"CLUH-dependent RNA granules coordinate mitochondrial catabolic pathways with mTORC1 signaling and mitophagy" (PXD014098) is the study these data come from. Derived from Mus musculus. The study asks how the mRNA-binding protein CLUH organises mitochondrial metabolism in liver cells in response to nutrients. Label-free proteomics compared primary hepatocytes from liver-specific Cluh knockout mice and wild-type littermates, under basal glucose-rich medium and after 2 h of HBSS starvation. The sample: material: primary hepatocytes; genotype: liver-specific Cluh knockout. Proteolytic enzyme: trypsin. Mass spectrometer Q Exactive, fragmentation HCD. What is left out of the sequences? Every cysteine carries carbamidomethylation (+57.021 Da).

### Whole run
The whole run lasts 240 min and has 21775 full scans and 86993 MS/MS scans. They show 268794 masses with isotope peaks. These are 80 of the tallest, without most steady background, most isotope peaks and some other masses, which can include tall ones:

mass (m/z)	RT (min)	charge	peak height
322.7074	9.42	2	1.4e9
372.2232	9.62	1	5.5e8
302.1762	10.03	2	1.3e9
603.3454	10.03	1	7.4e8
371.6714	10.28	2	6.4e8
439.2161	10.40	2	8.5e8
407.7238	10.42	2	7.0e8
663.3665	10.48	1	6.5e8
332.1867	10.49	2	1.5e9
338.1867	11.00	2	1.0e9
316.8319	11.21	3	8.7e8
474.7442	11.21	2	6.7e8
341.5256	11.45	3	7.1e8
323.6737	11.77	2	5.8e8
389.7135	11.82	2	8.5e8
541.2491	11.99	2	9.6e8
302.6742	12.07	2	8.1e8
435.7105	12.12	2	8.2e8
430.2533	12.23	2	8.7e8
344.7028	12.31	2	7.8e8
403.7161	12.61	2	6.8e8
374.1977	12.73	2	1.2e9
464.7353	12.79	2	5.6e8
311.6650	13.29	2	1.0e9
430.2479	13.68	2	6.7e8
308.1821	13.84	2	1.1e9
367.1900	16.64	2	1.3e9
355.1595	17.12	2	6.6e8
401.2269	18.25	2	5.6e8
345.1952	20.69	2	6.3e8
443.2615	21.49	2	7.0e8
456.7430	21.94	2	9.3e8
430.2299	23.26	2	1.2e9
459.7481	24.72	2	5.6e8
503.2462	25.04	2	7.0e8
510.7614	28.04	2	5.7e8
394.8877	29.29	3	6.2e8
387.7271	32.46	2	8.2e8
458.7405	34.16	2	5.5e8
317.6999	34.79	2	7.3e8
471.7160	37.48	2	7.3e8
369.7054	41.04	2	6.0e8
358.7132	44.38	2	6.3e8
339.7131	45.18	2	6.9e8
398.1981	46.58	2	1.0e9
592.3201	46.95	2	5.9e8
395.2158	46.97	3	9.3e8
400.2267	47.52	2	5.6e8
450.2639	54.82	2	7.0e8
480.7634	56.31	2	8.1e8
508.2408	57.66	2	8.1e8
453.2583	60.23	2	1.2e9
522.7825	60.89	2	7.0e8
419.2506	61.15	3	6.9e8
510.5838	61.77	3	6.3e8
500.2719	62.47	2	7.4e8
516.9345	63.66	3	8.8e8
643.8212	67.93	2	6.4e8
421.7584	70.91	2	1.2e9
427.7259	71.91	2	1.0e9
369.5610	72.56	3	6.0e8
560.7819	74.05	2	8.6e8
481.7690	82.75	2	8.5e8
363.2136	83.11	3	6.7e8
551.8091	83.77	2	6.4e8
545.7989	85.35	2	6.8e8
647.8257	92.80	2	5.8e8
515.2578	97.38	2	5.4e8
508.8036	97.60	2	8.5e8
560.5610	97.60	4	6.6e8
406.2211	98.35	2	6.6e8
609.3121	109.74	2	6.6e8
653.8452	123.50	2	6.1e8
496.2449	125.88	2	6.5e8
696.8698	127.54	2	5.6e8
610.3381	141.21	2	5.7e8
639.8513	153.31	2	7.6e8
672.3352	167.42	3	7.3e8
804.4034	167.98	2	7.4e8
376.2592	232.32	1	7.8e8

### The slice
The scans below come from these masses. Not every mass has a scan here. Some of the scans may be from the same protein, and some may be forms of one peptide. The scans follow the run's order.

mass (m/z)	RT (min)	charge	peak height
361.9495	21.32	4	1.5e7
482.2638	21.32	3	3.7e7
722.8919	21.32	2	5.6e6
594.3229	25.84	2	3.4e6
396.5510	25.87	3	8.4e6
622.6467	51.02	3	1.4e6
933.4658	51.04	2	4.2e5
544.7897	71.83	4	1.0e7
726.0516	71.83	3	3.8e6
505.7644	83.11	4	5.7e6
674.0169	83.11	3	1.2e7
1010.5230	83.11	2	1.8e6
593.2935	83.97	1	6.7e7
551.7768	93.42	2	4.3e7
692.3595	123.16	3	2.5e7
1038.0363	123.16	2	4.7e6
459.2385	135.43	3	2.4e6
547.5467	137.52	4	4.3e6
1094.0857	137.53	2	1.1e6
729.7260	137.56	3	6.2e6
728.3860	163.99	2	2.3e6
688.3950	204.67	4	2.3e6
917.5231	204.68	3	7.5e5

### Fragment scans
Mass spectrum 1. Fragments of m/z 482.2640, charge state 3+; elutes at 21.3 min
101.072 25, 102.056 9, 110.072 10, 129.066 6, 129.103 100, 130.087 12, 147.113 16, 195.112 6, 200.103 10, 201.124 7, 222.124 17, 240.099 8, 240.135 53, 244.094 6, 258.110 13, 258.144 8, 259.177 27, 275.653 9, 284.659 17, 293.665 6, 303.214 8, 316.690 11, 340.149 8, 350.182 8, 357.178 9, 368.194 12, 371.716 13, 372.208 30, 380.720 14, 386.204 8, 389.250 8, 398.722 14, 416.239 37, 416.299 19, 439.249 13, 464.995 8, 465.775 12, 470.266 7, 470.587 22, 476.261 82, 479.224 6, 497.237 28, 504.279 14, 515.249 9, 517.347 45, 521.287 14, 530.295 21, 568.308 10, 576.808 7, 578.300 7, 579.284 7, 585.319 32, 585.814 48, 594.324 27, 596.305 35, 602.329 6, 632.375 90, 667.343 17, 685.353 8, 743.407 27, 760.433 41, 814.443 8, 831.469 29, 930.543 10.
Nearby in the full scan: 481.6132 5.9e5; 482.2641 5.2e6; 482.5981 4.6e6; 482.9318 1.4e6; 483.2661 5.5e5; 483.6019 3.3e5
Peptide: EKQEVAQDTLRK 99%
Annotation: y1-18 = 129.103 | y5 = 632.375 | precursor-18^3 = 476.261 | b2-18 = 240.135 | y10-17^2 = 585.814 | y4 = 517.347 | y6 = 760.433 | y7^2 = 416.239 | b5-18 = 596.305 | y10-18^2 = 585.319 | y6-17^2 = 372.208 | y7 = 831.469 | b4-18 = 497.237 | y6-17 = 743.407 | y10^2 = 594.324 | y4^2 = 259.177 | immonium Q = 101.072 | y9^2 = 530.295 | y3 = 416.299 | b6-18 = 667.343 | y1 = 147.113 | y6^2 = 380.720 | y9-18^2 = 521.287 | y11^3 = 439.249 | y6-18^2 = 371.716 | int QE = 258.110 | b3-18 = 368.194 | y8^2 = 465.775 | y1-17 = 130.087 | y5^2 = 316.690 | y8 = 930.543 | int AQ = 200.103 | int QEV = 357.178 | b4 = 515.249 | a1 = 102.056 | b3 = 386.204 | b2 = 258.144 | b6 = 685.353 | int QE-18 = 240.099 | y2 = 303.214 | y7-17 = 814.443 | int QD = 244.094

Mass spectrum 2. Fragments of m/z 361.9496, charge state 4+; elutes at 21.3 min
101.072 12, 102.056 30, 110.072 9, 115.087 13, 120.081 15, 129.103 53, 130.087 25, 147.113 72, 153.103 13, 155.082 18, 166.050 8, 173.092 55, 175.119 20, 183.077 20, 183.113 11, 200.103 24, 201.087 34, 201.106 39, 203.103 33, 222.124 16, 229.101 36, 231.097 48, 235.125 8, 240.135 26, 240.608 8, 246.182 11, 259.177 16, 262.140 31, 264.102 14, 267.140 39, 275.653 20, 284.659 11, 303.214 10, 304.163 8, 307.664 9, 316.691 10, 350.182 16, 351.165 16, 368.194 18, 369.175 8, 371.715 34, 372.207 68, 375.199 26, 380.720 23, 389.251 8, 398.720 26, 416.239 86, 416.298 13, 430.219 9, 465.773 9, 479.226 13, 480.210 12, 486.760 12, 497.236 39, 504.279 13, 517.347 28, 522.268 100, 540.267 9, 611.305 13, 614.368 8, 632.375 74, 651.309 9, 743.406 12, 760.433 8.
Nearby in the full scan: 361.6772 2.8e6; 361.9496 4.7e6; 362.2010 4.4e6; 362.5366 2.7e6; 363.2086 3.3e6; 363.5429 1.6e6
The same neutral mass as scan 1, at another charge and at about the same time. Recurring here: scan 1's y4, y4^2, y5, y5^2, y6, y6^2, y7^2 and y8^2.
Peptide: EKQEVAQDTLRK 99%
Annotation: y7^2 = 416.239 | y5 = 632.375 | y1 = 147.113 | y6-17^2 = 372.207 | y1-18 = 129.103 | b4-18 = 497.236 | y6-18^2 = 371.715 | a1 = 102.056 | y4 = 517.347 | b2-18 = 240.135 | y1-17 = 130.087 | int AQ = 200.103 | y6^2 = 380.720 | b3-18 = 368.194 | y4^2 = 259.177 | y3 = 416.298 | immonium Q = 101.072 | y6-17 = 743.406 | y2 = 303.214 | y5^2 = 316.691 | y8^2 = 465.773 | b5^2 = 307.664 | y6 = 760.433 | b3-17 = 369.175 | y5-18 = 614.368

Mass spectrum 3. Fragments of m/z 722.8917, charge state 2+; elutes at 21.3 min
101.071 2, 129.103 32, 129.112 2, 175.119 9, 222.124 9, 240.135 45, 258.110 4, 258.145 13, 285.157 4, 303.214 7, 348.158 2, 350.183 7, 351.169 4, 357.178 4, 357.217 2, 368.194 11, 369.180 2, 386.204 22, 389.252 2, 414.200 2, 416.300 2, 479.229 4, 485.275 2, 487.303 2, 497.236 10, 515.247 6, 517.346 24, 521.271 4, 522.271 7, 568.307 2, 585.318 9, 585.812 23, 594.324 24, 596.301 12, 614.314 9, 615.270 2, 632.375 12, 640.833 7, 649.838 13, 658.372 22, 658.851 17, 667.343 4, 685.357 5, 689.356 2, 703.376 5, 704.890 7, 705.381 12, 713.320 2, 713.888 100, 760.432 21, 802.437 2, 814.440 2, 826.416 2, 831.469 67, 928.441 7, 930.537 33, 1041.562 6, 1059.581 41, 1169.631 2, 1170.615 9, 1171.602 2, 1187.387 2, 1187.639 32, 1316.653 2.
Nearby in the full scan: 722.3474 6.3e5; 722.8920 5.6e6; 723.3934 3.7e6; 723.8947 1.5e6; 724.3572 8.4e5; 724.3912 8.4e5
The same neutral mass as scan 2, at another charge and at about the same time. The peaks in common include that scan's y2, y3, y4, y5 and y6.
Peptide: EKQEVAQDTLRK 99%
Annotation: precursor-18^2 = 713.888 | y7 = 831.469 | b2-18 = 240.135 | y9 = 1059.581 | y8 = 930.537 | y10 = 1187.639 | y1-18 = 129.103 | y4 = 517.346 | y10^2 = 594.324 | y10-17^2 = 585.812 | y11^2 = 658.372 | b3 = 386.204 | y6 = 760.432 | b11^2 = 649.838 | b2 = 258.145 | b5-18 = 596.301 | y5 = 632.375 | b3-18 = 368.194 | b4-18 = 497.236 | y10-18^2 = 585.318 | y10-17 = 1170.615 | b5 = 614.314 | b8 = 928.441 | y2 = 303.214 | b11-18^2 = 640.833 | y9-18 = 1041.562 | b4 = 515.247 | b6 = 685.357 | int QE = 258.110 | b6-18 = 667.343 | int QEV = 357.178 | y3 = 416.300 | int VAQD = 414.200 | b3-17 = 369.180 | y7-17 = 814.440 | int KQEV = 485.275 | immonium Q = 101.071 | y10-18 = 1169.631

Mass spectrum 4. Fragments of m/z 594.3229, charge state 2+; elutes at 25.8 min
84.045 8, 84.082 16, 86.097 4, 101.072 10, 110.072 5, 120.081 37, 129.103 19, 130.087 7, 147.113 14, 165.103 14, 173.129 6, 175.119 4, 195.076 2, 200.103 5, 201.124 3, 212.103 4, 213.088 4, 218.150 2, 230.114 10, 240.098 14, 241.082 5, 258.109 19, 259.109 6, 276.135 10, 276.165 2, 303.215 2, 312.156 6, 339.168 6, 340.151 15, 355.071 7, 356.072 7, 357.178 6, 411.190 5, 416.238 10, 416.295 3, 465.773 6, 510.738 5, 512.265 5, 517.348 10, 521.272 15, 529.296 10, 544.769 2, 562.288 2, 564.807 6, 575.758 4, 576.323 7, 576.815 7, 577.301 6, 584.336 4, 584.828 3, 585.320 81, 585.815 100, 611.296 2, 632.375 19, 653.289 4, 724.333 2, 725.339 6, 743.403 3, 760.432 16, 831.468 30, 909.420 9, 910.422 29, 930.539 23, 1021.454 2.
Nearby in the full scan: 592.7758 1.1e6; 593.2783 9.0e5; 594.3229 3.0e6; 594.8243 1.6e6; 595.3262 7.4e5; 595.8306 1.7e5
Relative to scan 3, this peptide measures about 257.14 Da lighter. Shared peaks include that scan's y2, y3, y4, y5, y6, y7 and y8. Shifted by that mass, divided by the ion's charge: scan 3's b4 to 258.109 (b2 here), b5 to 357.178 (b3 here), b11^2 to 521.272 (b9^2 here).
Peptide: QEVAQDTLRK 99%
Annotation: precursor-17^2 = 585.815 | precursor-18^2 = 585.320 | y7 = 831.468 | y8 = 930.539 | y1-18 = 129.103 | b2 = 258.109 | y5 = 632.375 | y6 = 760.432 | immonium K-17 = 84.082 | b3-17 = 340.151 | b9^2 = 521.272 | y1 = 147.113 | b2-18 = 240.098 | y4 = 517.348 | y7^2 = 416.238 | a2 = 230.114 | a1 = 101.072 | immonium E-18 = 84.045 | y1-17 = 130.087 | y8^2 = 465.773 | b3-18 = 339.168 | b3 = 357.178 | b4-17 = 411.190 | b2-17 = 241.082 | b9-18^2 = 512.265 | int AQ = 200.103 | immonium L/I = 86.097 | b6-18 = 653.289 | y6-17 = 743.403 | y3 = 416.295 | y2 = 303.215

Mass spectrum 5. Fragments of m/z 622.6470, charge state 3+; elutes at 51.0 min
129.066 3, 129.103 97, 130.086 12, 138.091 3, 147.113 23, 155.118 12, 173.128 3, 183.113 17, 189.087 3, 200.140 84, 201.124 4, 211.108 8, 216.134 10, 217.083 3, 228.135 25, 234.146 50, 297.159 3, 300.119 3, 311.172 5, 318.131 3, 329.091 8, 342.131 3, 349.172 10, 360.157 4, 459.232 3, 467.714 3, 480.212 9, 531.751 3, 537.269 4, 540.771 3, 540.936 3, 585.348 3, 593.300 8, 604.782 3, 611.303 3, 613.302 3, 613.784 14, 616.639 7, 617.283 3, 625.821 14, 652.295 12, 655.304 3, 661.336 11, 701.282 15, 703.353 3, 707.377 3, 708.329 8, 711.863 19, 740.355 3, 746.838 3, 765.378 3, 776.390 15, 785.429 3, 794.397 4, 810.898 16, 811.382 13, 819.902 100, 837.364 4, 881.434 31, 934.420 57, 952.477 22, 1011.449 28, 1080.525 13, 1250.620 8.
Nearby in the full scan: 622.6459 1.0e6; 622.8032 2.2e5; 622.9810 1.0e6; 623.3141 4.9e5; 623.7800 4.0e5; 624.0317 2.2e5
Peptide: NLSETAGLQASSSETRSK 99%
Annotation: y16^2 = 819.902 | y1-18 = 129.103 | a2 = 200.140 | y2 = 234.146 | y8 = 881.434 | b2 = 228.135 | y1 = 147.113 | y9 = 952.477 | y14^2 = 711.863 | int LS-18 = 183.113 | y16-18^2 = 810.898 | y15^2 = 776.390 | y12^2 = 625.821 | y10 = 1080.525 | y16-17^2 = 811.382 | y1-17 = 130.086 | y13^2 = 661.336 | y2-18 = 216.134 | y12 = 1250.620 | b2-17 = 211.108 | precursor-18^3 = 616.639 | y7 = 794.397 | int LS = 201.124 | b7-18 = 655.304 | int SE-28 = 189.087 | int SE = 217.083 | y10^2 = 540.771 | int SET-18 = 300.119 | int SET = 318.131 | b3-18 = 297.159 | int AG = 129.066 | y6 = 707.377 | int LS-28 = 173.128 | y14-17^2 = 703.353

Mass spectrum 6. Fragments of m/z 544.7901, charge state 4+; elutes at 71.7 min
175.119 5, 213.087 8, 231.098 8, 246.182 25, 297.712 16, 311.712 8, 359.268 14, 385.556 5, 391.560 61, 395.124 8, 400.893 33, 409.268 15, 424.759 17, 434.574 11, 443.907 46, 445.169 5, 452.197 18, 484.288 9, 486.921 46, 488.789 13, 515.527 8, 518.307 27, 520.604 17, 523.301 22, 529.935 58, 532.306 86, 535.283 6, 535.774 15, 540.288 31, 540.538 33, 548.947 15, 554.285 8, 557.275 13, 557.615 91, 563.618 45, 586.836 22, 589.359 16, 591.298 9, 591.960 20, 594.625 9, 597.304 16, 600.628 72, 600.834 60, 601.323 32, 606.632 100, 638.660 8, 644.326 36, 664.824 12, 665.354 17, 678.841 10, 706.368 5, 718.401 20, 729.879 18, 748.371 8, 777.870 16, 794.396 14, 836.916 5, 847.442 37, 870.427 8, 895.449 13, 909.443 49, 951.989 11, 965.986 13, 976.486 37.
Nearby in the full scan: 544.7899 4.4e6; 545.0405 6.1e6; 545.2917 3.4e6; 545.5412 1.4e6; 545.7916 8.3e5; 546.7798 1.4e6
Peptide: RRLPVPEAGSHEEETELVK 99%
Annotation: b16^3 = 606.632 | b10^2 = 532.306 | b11^2 = 600.834 | b14^3 = 529.935 | b16^2 = 909.443 | b12^3 = 443.907 | b13^3 = 486.921 | b15^3 = 563.618 | y7 = 847.442 | y8 = 976.486 | b17^3 = 644.326 | precursor-17^4 = 540.538 | b11^3 = 400.893 | precursor-18^4 = 540.288 | y2 = 246.182 | b10-18^2 = 523.301 | y6 = 718.401 | b13^2 = 729.879 | b12^2 = 665.354 | b7^2 = 424.759 | y14^2 = 777.870 | y5 = 589.359 | b3-17 = 409.268 | b14^2 = 794.396 | y3 = 359.268 | b9^2 = 488.789 | b17^2 = 965.986 | y9^2 = 557.275 | y12^2 = 664.824 | int ET-18 = 213.087 | int ET = 231.098 | b5^2 = 311.712 | b4^3 = 175.119

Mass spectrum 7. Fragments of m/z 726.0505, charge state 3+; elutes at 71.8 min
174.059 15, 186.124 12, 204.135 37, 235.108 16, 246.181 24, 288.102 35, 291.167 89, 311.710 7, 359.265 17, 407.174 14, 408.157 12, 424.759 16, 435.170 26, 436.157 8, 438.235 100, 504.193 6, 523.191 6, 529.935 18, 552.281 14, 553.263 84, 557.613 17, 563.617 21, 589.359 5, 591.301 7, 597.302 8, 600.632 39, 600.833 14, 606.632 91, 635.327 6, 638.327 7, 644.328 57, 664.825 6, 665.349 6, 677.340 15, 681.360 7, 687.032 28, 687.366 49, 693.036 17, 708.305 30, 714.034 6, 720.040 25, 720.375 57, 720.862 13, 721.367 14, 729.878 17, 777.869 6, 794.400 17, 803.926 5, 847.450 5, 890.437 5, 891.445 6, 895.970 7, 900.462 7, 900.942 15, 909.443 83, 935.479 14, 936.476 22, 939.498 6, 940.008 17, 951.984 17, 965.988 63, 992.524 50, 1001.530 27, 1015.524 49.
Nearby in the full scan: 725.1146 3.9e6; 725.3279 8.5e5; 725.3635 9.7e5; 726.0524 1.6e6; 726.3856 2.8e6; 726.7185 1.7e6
The same neutral mass as scan 6, at another charge and at about the same time. Shared peaks include that scan's b16^2, b17^2, y2, y3, y5, y7, y12^2 and y14^2.
Peptide: RRLPVPEAGSHEEETELVK 99%
Annotation: b16^2 = 909.443 | b17^2 = 965.988 | precursor-17^3 = 720.375 | b18^2 = 1015.524 | y18-18^2 = 1001.530 | precursor-18^3 = 720.040 | y2 = 246.181 | b14^2 = 794.400 | y3 = 359.265 | b13^2 = 729.878 | b7^2 = 424.759 | b16-17^2 = 900.942 | b13-17^2 = 721.367 | b11^2 = 600.833 | b13-18^2 = 720.862 | b5^2 = 311.710 | y12^2 = 664.825 | y14^2 = 777.869 | b12^2 = 665.349 | y7 = 847.450 | y5 = 589.359

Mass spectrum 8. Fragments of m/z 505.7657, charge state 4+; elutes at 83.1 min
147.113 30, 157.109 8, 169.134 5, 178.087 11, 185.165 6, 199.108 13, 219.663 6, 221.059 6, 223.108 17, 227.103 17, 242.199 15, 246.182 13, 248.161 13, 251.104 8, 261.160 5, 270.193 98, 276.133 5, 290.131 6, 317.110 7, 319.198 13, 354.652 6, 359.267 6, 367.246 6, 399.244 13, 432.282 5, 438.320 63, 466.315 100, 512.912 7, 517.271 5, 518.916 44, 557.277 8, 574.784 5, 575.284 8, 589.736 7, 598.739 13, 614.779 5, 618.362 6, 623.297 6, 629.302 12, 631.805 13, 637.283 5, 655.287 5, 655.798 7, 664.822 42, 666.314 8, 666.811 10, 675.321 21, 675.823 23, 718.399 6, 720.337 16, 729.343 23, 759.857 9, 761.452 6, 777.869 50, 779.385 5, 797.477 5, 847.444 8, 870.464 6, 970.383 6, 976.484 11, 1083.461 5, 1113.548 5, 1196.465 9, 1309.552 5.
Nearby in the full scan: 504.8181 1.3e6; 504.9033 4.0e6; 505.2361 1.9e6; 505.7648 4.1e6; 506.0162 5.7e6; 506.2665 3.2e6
Compared with scan 7, this peptide measures about 156.10 Da lighter. The peaks in common include scan 7's y2, y3, y7, y12^2 and y14^2.
Peptide: RLPVPEAGSHEEETELVK 99%
Annotation: b4 = 466.315 | b2 = 270.193 | a4 = 438.320 | y14^2 = 777.869 | y14^3 = 518.916 | y12^2 = 664.822 | y1 = 147.113 | y13^2 = 729.343 | int PE = 227.103 | y13-18^2 = 720.337 | a2 = 242.199 | int PE-28 = 199.108 | y2 = 246.182 | y11^2 = 629.302 | y8 = 976.484 | y9^2 = 557.277 | y7 = 847.444 | y3 = 359.267 | b3 = 367.246 | y6 = 718.399 | y9 = 1113.548

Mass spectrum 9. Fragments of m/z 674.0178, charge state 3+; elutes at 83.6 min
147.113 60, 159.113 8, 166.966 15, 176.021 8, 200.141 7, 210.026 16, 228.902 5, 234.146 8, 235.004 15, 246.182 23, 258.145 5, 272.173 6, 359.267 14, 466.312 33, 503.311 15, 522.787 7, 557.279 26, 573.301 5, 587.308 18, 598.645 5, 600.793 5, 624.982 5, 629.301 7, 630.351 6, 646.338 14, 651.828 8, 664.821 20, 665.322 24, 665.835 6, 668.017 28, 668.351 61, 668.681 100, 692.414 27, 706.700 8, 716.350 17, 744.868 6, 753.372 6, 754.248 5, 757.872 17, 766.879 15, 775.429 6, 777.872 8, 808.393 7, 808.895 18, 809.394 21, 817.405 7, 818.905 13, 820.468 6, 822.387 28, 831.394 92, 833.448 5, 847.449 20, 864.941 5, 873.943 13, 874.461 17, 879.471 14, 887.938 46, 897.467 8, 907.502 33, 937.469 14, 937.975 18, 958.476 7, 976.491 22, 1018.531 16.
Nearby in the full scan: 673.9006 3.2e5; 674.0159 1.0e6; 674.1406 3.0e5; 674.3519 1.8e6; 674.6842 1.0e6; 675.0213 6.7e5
The same neutral mass as scan 8, in a different charge state and at about the same time. The peaks in common include scan 8's y2, y3, y7, y8, y9^2, y11^2, y12^2 and y14^2.
Peptide: RLPVPEAGSHEEETELVK 99%
Annotation: precursor-17^3 isotope = 668.681 | b15^2 = 831.394 | precursor-17^3 = 668.351 | y1 = 147.113 | b16^2 = 887.938 | b9 = 907.502 | b4 = 466.312 | b15-18^2 = 822.387 | precursor-18^3 = 668.017 | b6 = 692.414 | y9^2 = 557.279 | y12^2 isotope = 665.322 | y2 = 246.182 | y8 = 976.491 | y7 = 847.449 | y12^2 = 664.821 | b11^2 = 587.308 | b17^2 isotope = 937.975 | b13^2 = 716.350 | b14-18^2 = 757.872 | b14^2 = 766.879 | b17^2 = 937.469 | y3 = 359.267 | y14^2 = 777.872 | b12^2 = 651.828 | b10^2 = 522.787 | y11^2 = 629.301 | y8-18 = 958.476 | b8 = 820.468 | y10^2 = 600.793

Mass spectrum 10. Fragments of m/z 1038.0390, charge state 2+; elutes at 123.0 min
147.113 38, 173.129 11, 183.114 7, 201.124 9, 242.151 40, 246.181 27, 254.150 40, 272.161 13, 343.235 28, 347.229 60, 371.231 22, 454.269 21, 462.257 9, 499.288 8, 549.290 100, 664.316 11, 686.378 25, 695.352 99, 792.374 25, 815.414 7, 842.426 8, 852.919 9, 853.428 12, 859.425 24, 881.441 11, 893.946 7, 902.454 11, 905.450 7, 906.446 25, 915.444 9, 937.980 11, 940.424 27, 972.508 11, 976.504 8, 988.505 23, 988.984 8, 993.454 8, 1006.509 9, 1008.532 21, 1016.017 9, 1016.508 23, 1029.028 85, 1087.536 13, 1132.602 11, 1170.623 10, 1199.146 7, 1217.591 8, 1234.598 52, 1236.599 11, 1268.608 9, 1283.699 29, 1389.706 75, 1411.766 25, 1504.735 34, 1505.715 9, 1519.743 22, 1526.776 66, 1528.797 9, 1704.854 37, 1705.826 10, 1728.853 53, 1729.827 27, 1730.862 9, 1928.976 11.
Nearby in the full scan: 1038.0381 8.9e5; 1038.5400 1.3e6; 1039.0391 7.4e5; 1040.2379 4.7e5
Peptide: VTAVSIDGAERALQDSDTVK 99%
Annotation: y5 = 549.290 | y13^2 = 695.352 | precursor-18^2 = 1029.028 | y13 = 1389.706 | b15 = 1526.776 | y3 = 347.229 | b17 = 1728.853 | int LQ = 242.151 | b3-18 = 254.150 | y1 = 147.113 | y16 = 1704.854 | y14 = 1504.735 | b13 = 1283.699 | a4 = 343.235 | y2 = 246.181 | y7 = 792.374 | b14 = 1411.766 | b7 = 686.378 | b18-18^2 = 906.446 | y19^2 = 988.505 | b4 = 371.231 | b3 = 272.161 | y16^2 isotope = 853.428 | y17^2 = 902.454 | b19 = 1928.976 | y10 = 1132.602 | a2 = 173.129 | y6 = 664.316 | y18^2 = 937.980 | b12 = 1170.623 | y16^2 = 852.919 | y4 = 462.257 | b18^2 = 915.444 | b2 = 201.124 | y9 = 976.504 | b2-18 = 183.114 | y8 = 905.450 | y17-17^2 = 893.946

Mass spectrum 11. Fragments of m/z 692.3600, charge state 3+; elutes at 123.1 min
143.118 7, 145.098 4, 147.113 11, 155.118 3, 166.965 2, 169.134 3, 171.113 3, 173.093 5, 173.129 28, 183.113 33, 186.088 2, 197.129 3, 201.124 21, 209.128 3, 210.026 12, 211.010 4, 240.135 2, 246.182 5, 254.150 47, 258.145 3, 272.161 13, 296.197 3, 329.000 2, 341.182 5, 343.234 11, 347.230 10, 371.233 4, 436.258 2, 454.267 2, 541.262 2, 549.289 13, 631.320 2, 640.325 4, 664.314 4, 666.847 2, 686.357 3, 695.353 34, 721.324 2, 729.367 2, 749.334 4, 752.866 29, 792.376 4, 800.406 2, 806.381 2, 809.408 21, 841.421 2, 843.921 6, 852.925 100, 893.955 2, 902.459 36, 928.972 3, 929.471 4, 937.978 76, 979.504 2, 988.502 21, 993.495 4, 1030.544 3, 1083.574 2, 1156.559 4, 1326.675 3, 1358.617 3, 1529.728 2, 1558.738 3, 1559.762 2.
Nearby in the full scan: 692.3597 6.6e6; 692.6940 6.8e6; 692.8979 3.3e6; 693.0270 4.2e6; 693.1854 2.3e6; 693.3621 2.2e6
The same neutral mass as scan 10, in a different charge state and at about the same time. The peaks in common include that scan's y5, y6, y7, y13^2, y16^2, y17^2, y18^2 and y19^2.
Peptide: VTAVSIDGAERALQDSDTVK 99%
Annotation: y16^2 = 852.925 | y18^2 = 937.978 | b3-18 = 254.150 | y17^2 = 902.459 | y13^2 = 695.353 | b2-18 = 183.113 | y14^2 = 752.866 | a2 = 173.129 | y19^2 = 988.502 | y15^2 = 809.408 | b2 = 201.124 | y5 = 549.289 | b3 = 272.161 | a4 = 343.234 | y1 = 147.113 | y3 = 347.230 | int AV-28 = 143.118 | y16-18^2 = 843.921 | int TA = 173.093 | y2 = 246.182 | y18-17^2 = 929.471 | b4 = 371.233 | int TA-28 = 145.098 | y6 = 664.314 | y7 = 792.376 | int AV = 171.113 | y18-18^2 = 928.972 | precursor-18^3 = 686.357 | int AVS = 258.145 | y11^2 = 631.320 | y19-18^2 = 979.504 | int AVS-18 = 240.135 | y12^2 = 666.847 | y15-18^2 = 800.406

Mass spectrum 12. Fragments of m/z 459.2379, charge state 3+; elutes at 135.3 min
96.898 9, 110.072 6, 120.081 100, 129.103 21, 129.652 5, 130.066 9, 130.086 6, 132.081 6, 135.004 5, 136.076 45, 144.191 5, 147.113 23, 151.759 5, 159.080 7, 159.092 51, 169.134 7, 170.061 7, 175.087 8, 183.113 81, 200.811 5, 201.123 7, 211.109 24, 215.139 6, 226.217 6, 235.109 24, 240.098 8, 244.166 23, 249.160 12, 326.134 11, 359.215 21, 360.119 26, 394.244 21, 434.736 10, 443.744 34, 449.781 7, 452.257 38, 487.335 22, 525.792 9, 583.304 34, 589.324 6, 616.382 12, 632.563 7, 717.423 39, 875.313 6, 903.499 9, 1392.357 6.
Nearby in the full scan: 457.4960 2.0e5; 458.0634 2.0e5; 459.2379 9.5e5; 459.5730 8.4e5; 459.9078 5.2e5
Peptide: unknown

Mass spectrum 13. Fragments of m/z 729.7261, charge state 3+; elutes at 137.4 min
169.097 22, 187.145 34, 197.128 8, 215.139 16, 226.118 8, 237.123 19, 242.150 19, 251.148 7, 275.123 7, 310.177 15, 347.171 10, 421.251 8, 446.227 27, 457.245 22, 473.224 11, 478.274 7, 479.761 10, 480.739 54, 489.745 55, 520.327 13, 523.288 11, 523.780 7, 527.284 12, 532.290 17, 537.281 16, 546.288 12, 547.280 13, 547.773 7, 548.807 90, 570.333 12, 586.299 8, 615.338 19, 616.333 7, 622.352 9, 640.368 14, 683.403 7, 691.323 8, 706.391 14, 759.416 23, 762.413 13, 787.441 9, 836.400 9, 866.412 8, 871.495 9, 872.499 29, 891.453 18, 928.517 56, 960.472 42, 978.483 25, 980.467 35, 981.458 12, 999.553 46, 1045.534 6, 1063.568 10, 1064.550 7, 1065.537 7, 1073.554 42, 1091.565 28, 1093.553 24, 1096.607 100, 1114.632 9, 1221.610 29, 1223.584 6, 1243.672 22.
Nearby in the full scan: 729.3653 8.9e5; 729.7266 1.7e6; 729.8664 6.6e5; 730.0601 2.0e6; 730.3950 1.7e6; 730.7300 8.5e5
Peptide: AAVVHHFESLPAGSTLIFYK 99%
Annotation: y10 = 1096.607 | y10^2 = 548.807 | y8 = 928.517 | b9^2 = 489.745 | b9-18^2 = 480.739 | y9 = 999.553 | b10-18 = 1073.554 | b9-18 = 960.472 | b10 = 1091.565 | b8^2 = 446.227 | b9 = 978.483 | y3 = 457.245 | int PA = 169.097 | b6 = 615.338 | b3 = 242.150 | b8 = 891.453 | b10-18^2 = 537.281 | y2 = 310.177 | b7 = 762.413 | int PAGSTL = 527.284 | y4 = 570.333 | b10^2 = 546.288 | a10 = 1063.568 | y7 = 871.495 | int PAG = 226.118 | b5 = 478.274 | int HH = 275.123
Looks chimeric with: TIEEIISFQHLK, 2+, precursor 729.41. Ions: b2 = 215.139 | b4 = 473.224 | y6 = 759.416 | y7 = 872.499 | y9 = 1114.632 | y10 = 1243.672

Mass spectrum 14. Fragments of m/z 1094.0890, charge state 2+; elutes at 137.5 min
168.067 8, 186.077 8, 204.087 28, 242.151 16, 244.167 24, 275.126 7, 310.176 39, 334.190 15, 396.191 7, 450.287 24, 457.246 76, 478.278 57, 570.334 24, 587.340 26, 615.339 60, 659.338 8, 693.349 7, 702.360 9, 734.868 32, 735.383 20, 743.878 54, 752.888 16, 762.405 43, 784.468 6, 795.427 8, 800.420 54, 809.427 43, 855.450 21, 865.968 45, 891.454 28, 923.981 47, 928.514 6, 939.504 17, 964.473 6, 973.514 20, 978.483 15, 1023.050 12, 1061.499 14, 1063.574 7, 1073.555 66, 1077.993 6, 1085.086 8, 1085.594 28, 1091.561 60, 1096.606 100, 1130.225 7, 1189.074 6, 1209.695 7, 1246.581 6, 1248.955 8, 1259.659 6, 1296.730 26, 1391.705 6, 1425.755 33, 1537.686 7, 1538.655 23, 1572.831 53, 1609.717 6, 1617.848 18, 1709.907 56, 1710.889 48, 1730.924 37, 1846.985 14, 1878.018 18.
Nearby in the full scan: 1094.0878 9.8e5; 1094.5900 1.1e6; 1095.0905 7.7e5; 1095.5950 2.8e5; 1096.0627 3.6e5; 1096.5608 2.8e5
The same neutral mass as scan 13, in a different charge state and at about the same time. Shared peaks include scan 13's b8, b9, b10, y2, y3, y4, y8 and y10.
Peptide: AAVVHHFESLPAGSTLIFYK 99%
Annotation: y10 = 1096.606 | y3 = 457.246 | b10-18 = 1073.555 | b6 = 615.339 | b10 = 1091.561 | b5 = 478.278 | y15 = 1709.907 | b15-18^2 = 743.878 | b16-18^2 = 800.420 | y14 = 1572.831 | y16^2 = 923.981 | b17^2 = 865.968 | b16^2 = 809.427 | b7 = 762.405 | y2 = 310.176 | b17 = 1730.924 | y13 = 1425.755 | b8 = 891.454 | y12 = 1296.730 | a6 = 587.340 | a5 = 450.287 | y4 = 570.334 | y15^2 = 855.450 | y17^2 = 973.514 | b16 = 1617.848 | b18 = 1878.018 | b18^2 = 939.504 | b15^2 = 752.888 | b3 = 242.151 | b9 = 978.483 | y18^2 = 1023.050 | b14^2 = 702.360 | precursor-18^2 = 1085.086 | a10 = 1063.574 | int HH = 275.126 | y11 = 1209.695 | b14-18^2 = 693.349 | y8 = 928.514 | b12 = 1259.659 | y6 = 784.468

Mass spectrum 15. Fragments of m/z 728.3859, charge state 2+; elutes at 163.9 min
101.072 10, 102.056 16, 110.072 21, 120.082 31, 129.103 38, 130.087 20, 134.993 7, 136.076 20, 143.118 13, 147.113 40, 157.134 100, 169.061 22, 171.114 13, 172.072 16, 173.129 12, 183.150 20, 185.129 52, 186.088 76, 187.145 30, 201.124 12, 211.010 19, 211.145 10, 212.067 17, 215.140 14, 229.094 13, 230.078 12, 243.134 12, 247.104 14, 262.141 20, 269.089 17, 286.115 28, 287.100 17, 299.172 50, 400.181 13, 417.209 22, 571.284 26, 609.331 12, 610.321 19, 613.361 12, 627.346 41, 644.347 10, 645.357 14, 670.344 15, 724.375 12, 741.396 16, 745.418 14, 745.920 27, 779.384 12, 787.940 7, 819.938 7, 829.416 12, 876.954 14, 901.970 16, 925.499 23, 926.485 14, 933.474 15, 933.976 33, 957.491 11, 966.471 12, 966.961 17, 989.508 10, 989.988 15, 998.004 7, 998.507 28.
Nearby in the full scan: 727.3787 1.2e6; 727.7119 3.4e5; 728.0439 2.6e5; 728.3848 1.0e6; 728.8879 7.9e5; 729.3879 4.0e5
Peptide: no confident match

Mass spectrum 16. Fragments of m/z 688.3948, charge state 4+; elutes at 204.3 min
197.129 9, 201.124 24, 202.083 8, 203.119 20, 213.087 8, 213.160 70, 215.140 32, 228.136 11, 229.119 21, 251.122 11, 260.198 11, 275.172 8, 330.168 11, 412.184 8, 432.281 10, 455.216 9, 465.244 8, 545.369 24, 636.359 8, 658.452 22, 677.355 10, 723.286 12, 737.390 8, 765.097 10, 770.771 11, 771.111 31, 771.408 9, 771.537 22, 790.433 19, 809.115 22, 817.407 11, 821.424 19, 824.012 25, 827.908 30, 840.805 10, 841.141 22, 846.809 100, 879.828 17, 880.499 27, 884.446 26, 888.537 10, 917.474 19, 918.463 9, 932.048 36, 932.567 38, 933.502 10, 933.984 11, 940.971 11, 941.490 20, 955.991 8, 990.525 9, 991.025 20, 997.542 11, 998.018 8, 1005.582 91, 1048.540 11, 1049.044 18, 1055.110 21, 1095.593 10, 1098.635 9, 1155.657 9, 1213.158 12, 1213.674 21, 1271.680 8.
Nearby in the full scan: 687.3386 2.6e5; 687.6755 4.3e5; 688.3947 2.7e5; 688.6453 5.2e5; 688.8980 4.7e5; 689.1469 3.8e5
Peptide: IVLDNSVFSEHRNLQNLLILTAIK 99%
Annotation: y22^3 = 846.809 | y17^2 = 1005.582 | b2 = 213.160 | y16^2 = 932.048 | int LT = 215.140 | y14^2 = 824.012 | y5 = 545.369 | int LD-28 = 201.124 | y7 = 771.537 | y21^3 = 809.115 | y6 = 658.452 | y18^2 = 1055.110 | int LD = 229.119 | b17^2 isotope = 991.025 | y23^3 = 879.828 | y21^2 = 1213.158 | y2 = 260.198 | b16^2 = 933.984 | int NL = 228.136 | y20^3 = 770.771 | y4 = 432.281 | y15^2 = 888.537 | b17^2 = 990.525 | y19^2 = 1098.635 | int LT-18 = 197.129 | y20^2 = 1155.657 | int NS = 202.083

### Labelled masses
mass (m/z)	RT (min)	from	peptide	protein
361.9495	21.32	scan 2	EKQEVAQDTLRK	Tor1aip2
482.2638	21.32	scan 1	EKQEVAQDTLRK	Tor1aip2
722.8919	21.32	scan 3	EKQEVAQDTLRK	Tor1aip2
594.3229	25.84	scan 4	QEVAQDTLRK	Tor1aip2
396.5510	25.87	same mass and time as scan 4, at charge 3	QEVAQDTLRK	Tor1aip2
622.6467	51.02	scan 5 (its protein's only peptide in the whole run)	NLSETAGLQASSSETRSK	Atpsckmt (rests on one peptide)
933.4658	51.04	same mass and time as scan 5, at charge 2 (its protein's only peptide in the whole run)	NLSETAGLQASSSETRSK	Atpsckmt (rests on one peptide)
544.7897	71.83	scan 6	RRLPVPEAGSHEEETELVK	Tor1aip2
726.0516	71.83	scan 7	RRLPVPEAGSHEEETELVK	Tor1aip2
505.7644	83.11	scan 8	RLPVPEAGSHEEETELVK	Tor1aip2
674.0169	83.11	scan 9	RLPVPEAGSHEEETELVK	Tor1aip2
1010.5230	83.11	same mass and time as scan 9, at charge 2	RLPVPEAGSHEEETELVK	Tor1aip2
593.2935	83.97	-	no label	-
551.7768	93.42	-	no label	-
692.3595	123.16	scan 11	VTAVSIDGAERALQDSDTVK	Tor1aip2
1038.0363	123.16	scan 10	VTAVSIDGAERALQDSDTVK	Tor1aip2
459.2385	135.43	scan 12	no label	-
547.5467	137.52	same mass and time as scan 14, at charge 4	AAVVHHFESLPAGSTLIFYK	Tor1aip2
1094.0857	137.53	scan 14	AAVVHHFESLPAGSTLIFYK	Tor1aip2
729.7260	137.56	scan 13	AAVVHHFESLPAGSTLIFYK	Tor1aip2
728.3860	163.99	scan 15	no label	-
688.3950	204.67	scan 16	IVLDNSVFSEHRNLQNLLILTAIK	Cltc
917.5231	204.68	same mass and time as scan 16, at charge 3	IVLDNSVFSEHRNLQNLLILTAIK	Cltc

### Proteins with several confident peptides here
- Scans 1, 2, 3, 4, 6, 7, 8, 9, 10, 11, 13 and 14: 6 peptides of Torsin-1A-interacting protein 2 (Tor1aip2, Q8BYU6). These scans cover residues 211-241, 357-376 and 393-412 of its 502 residues.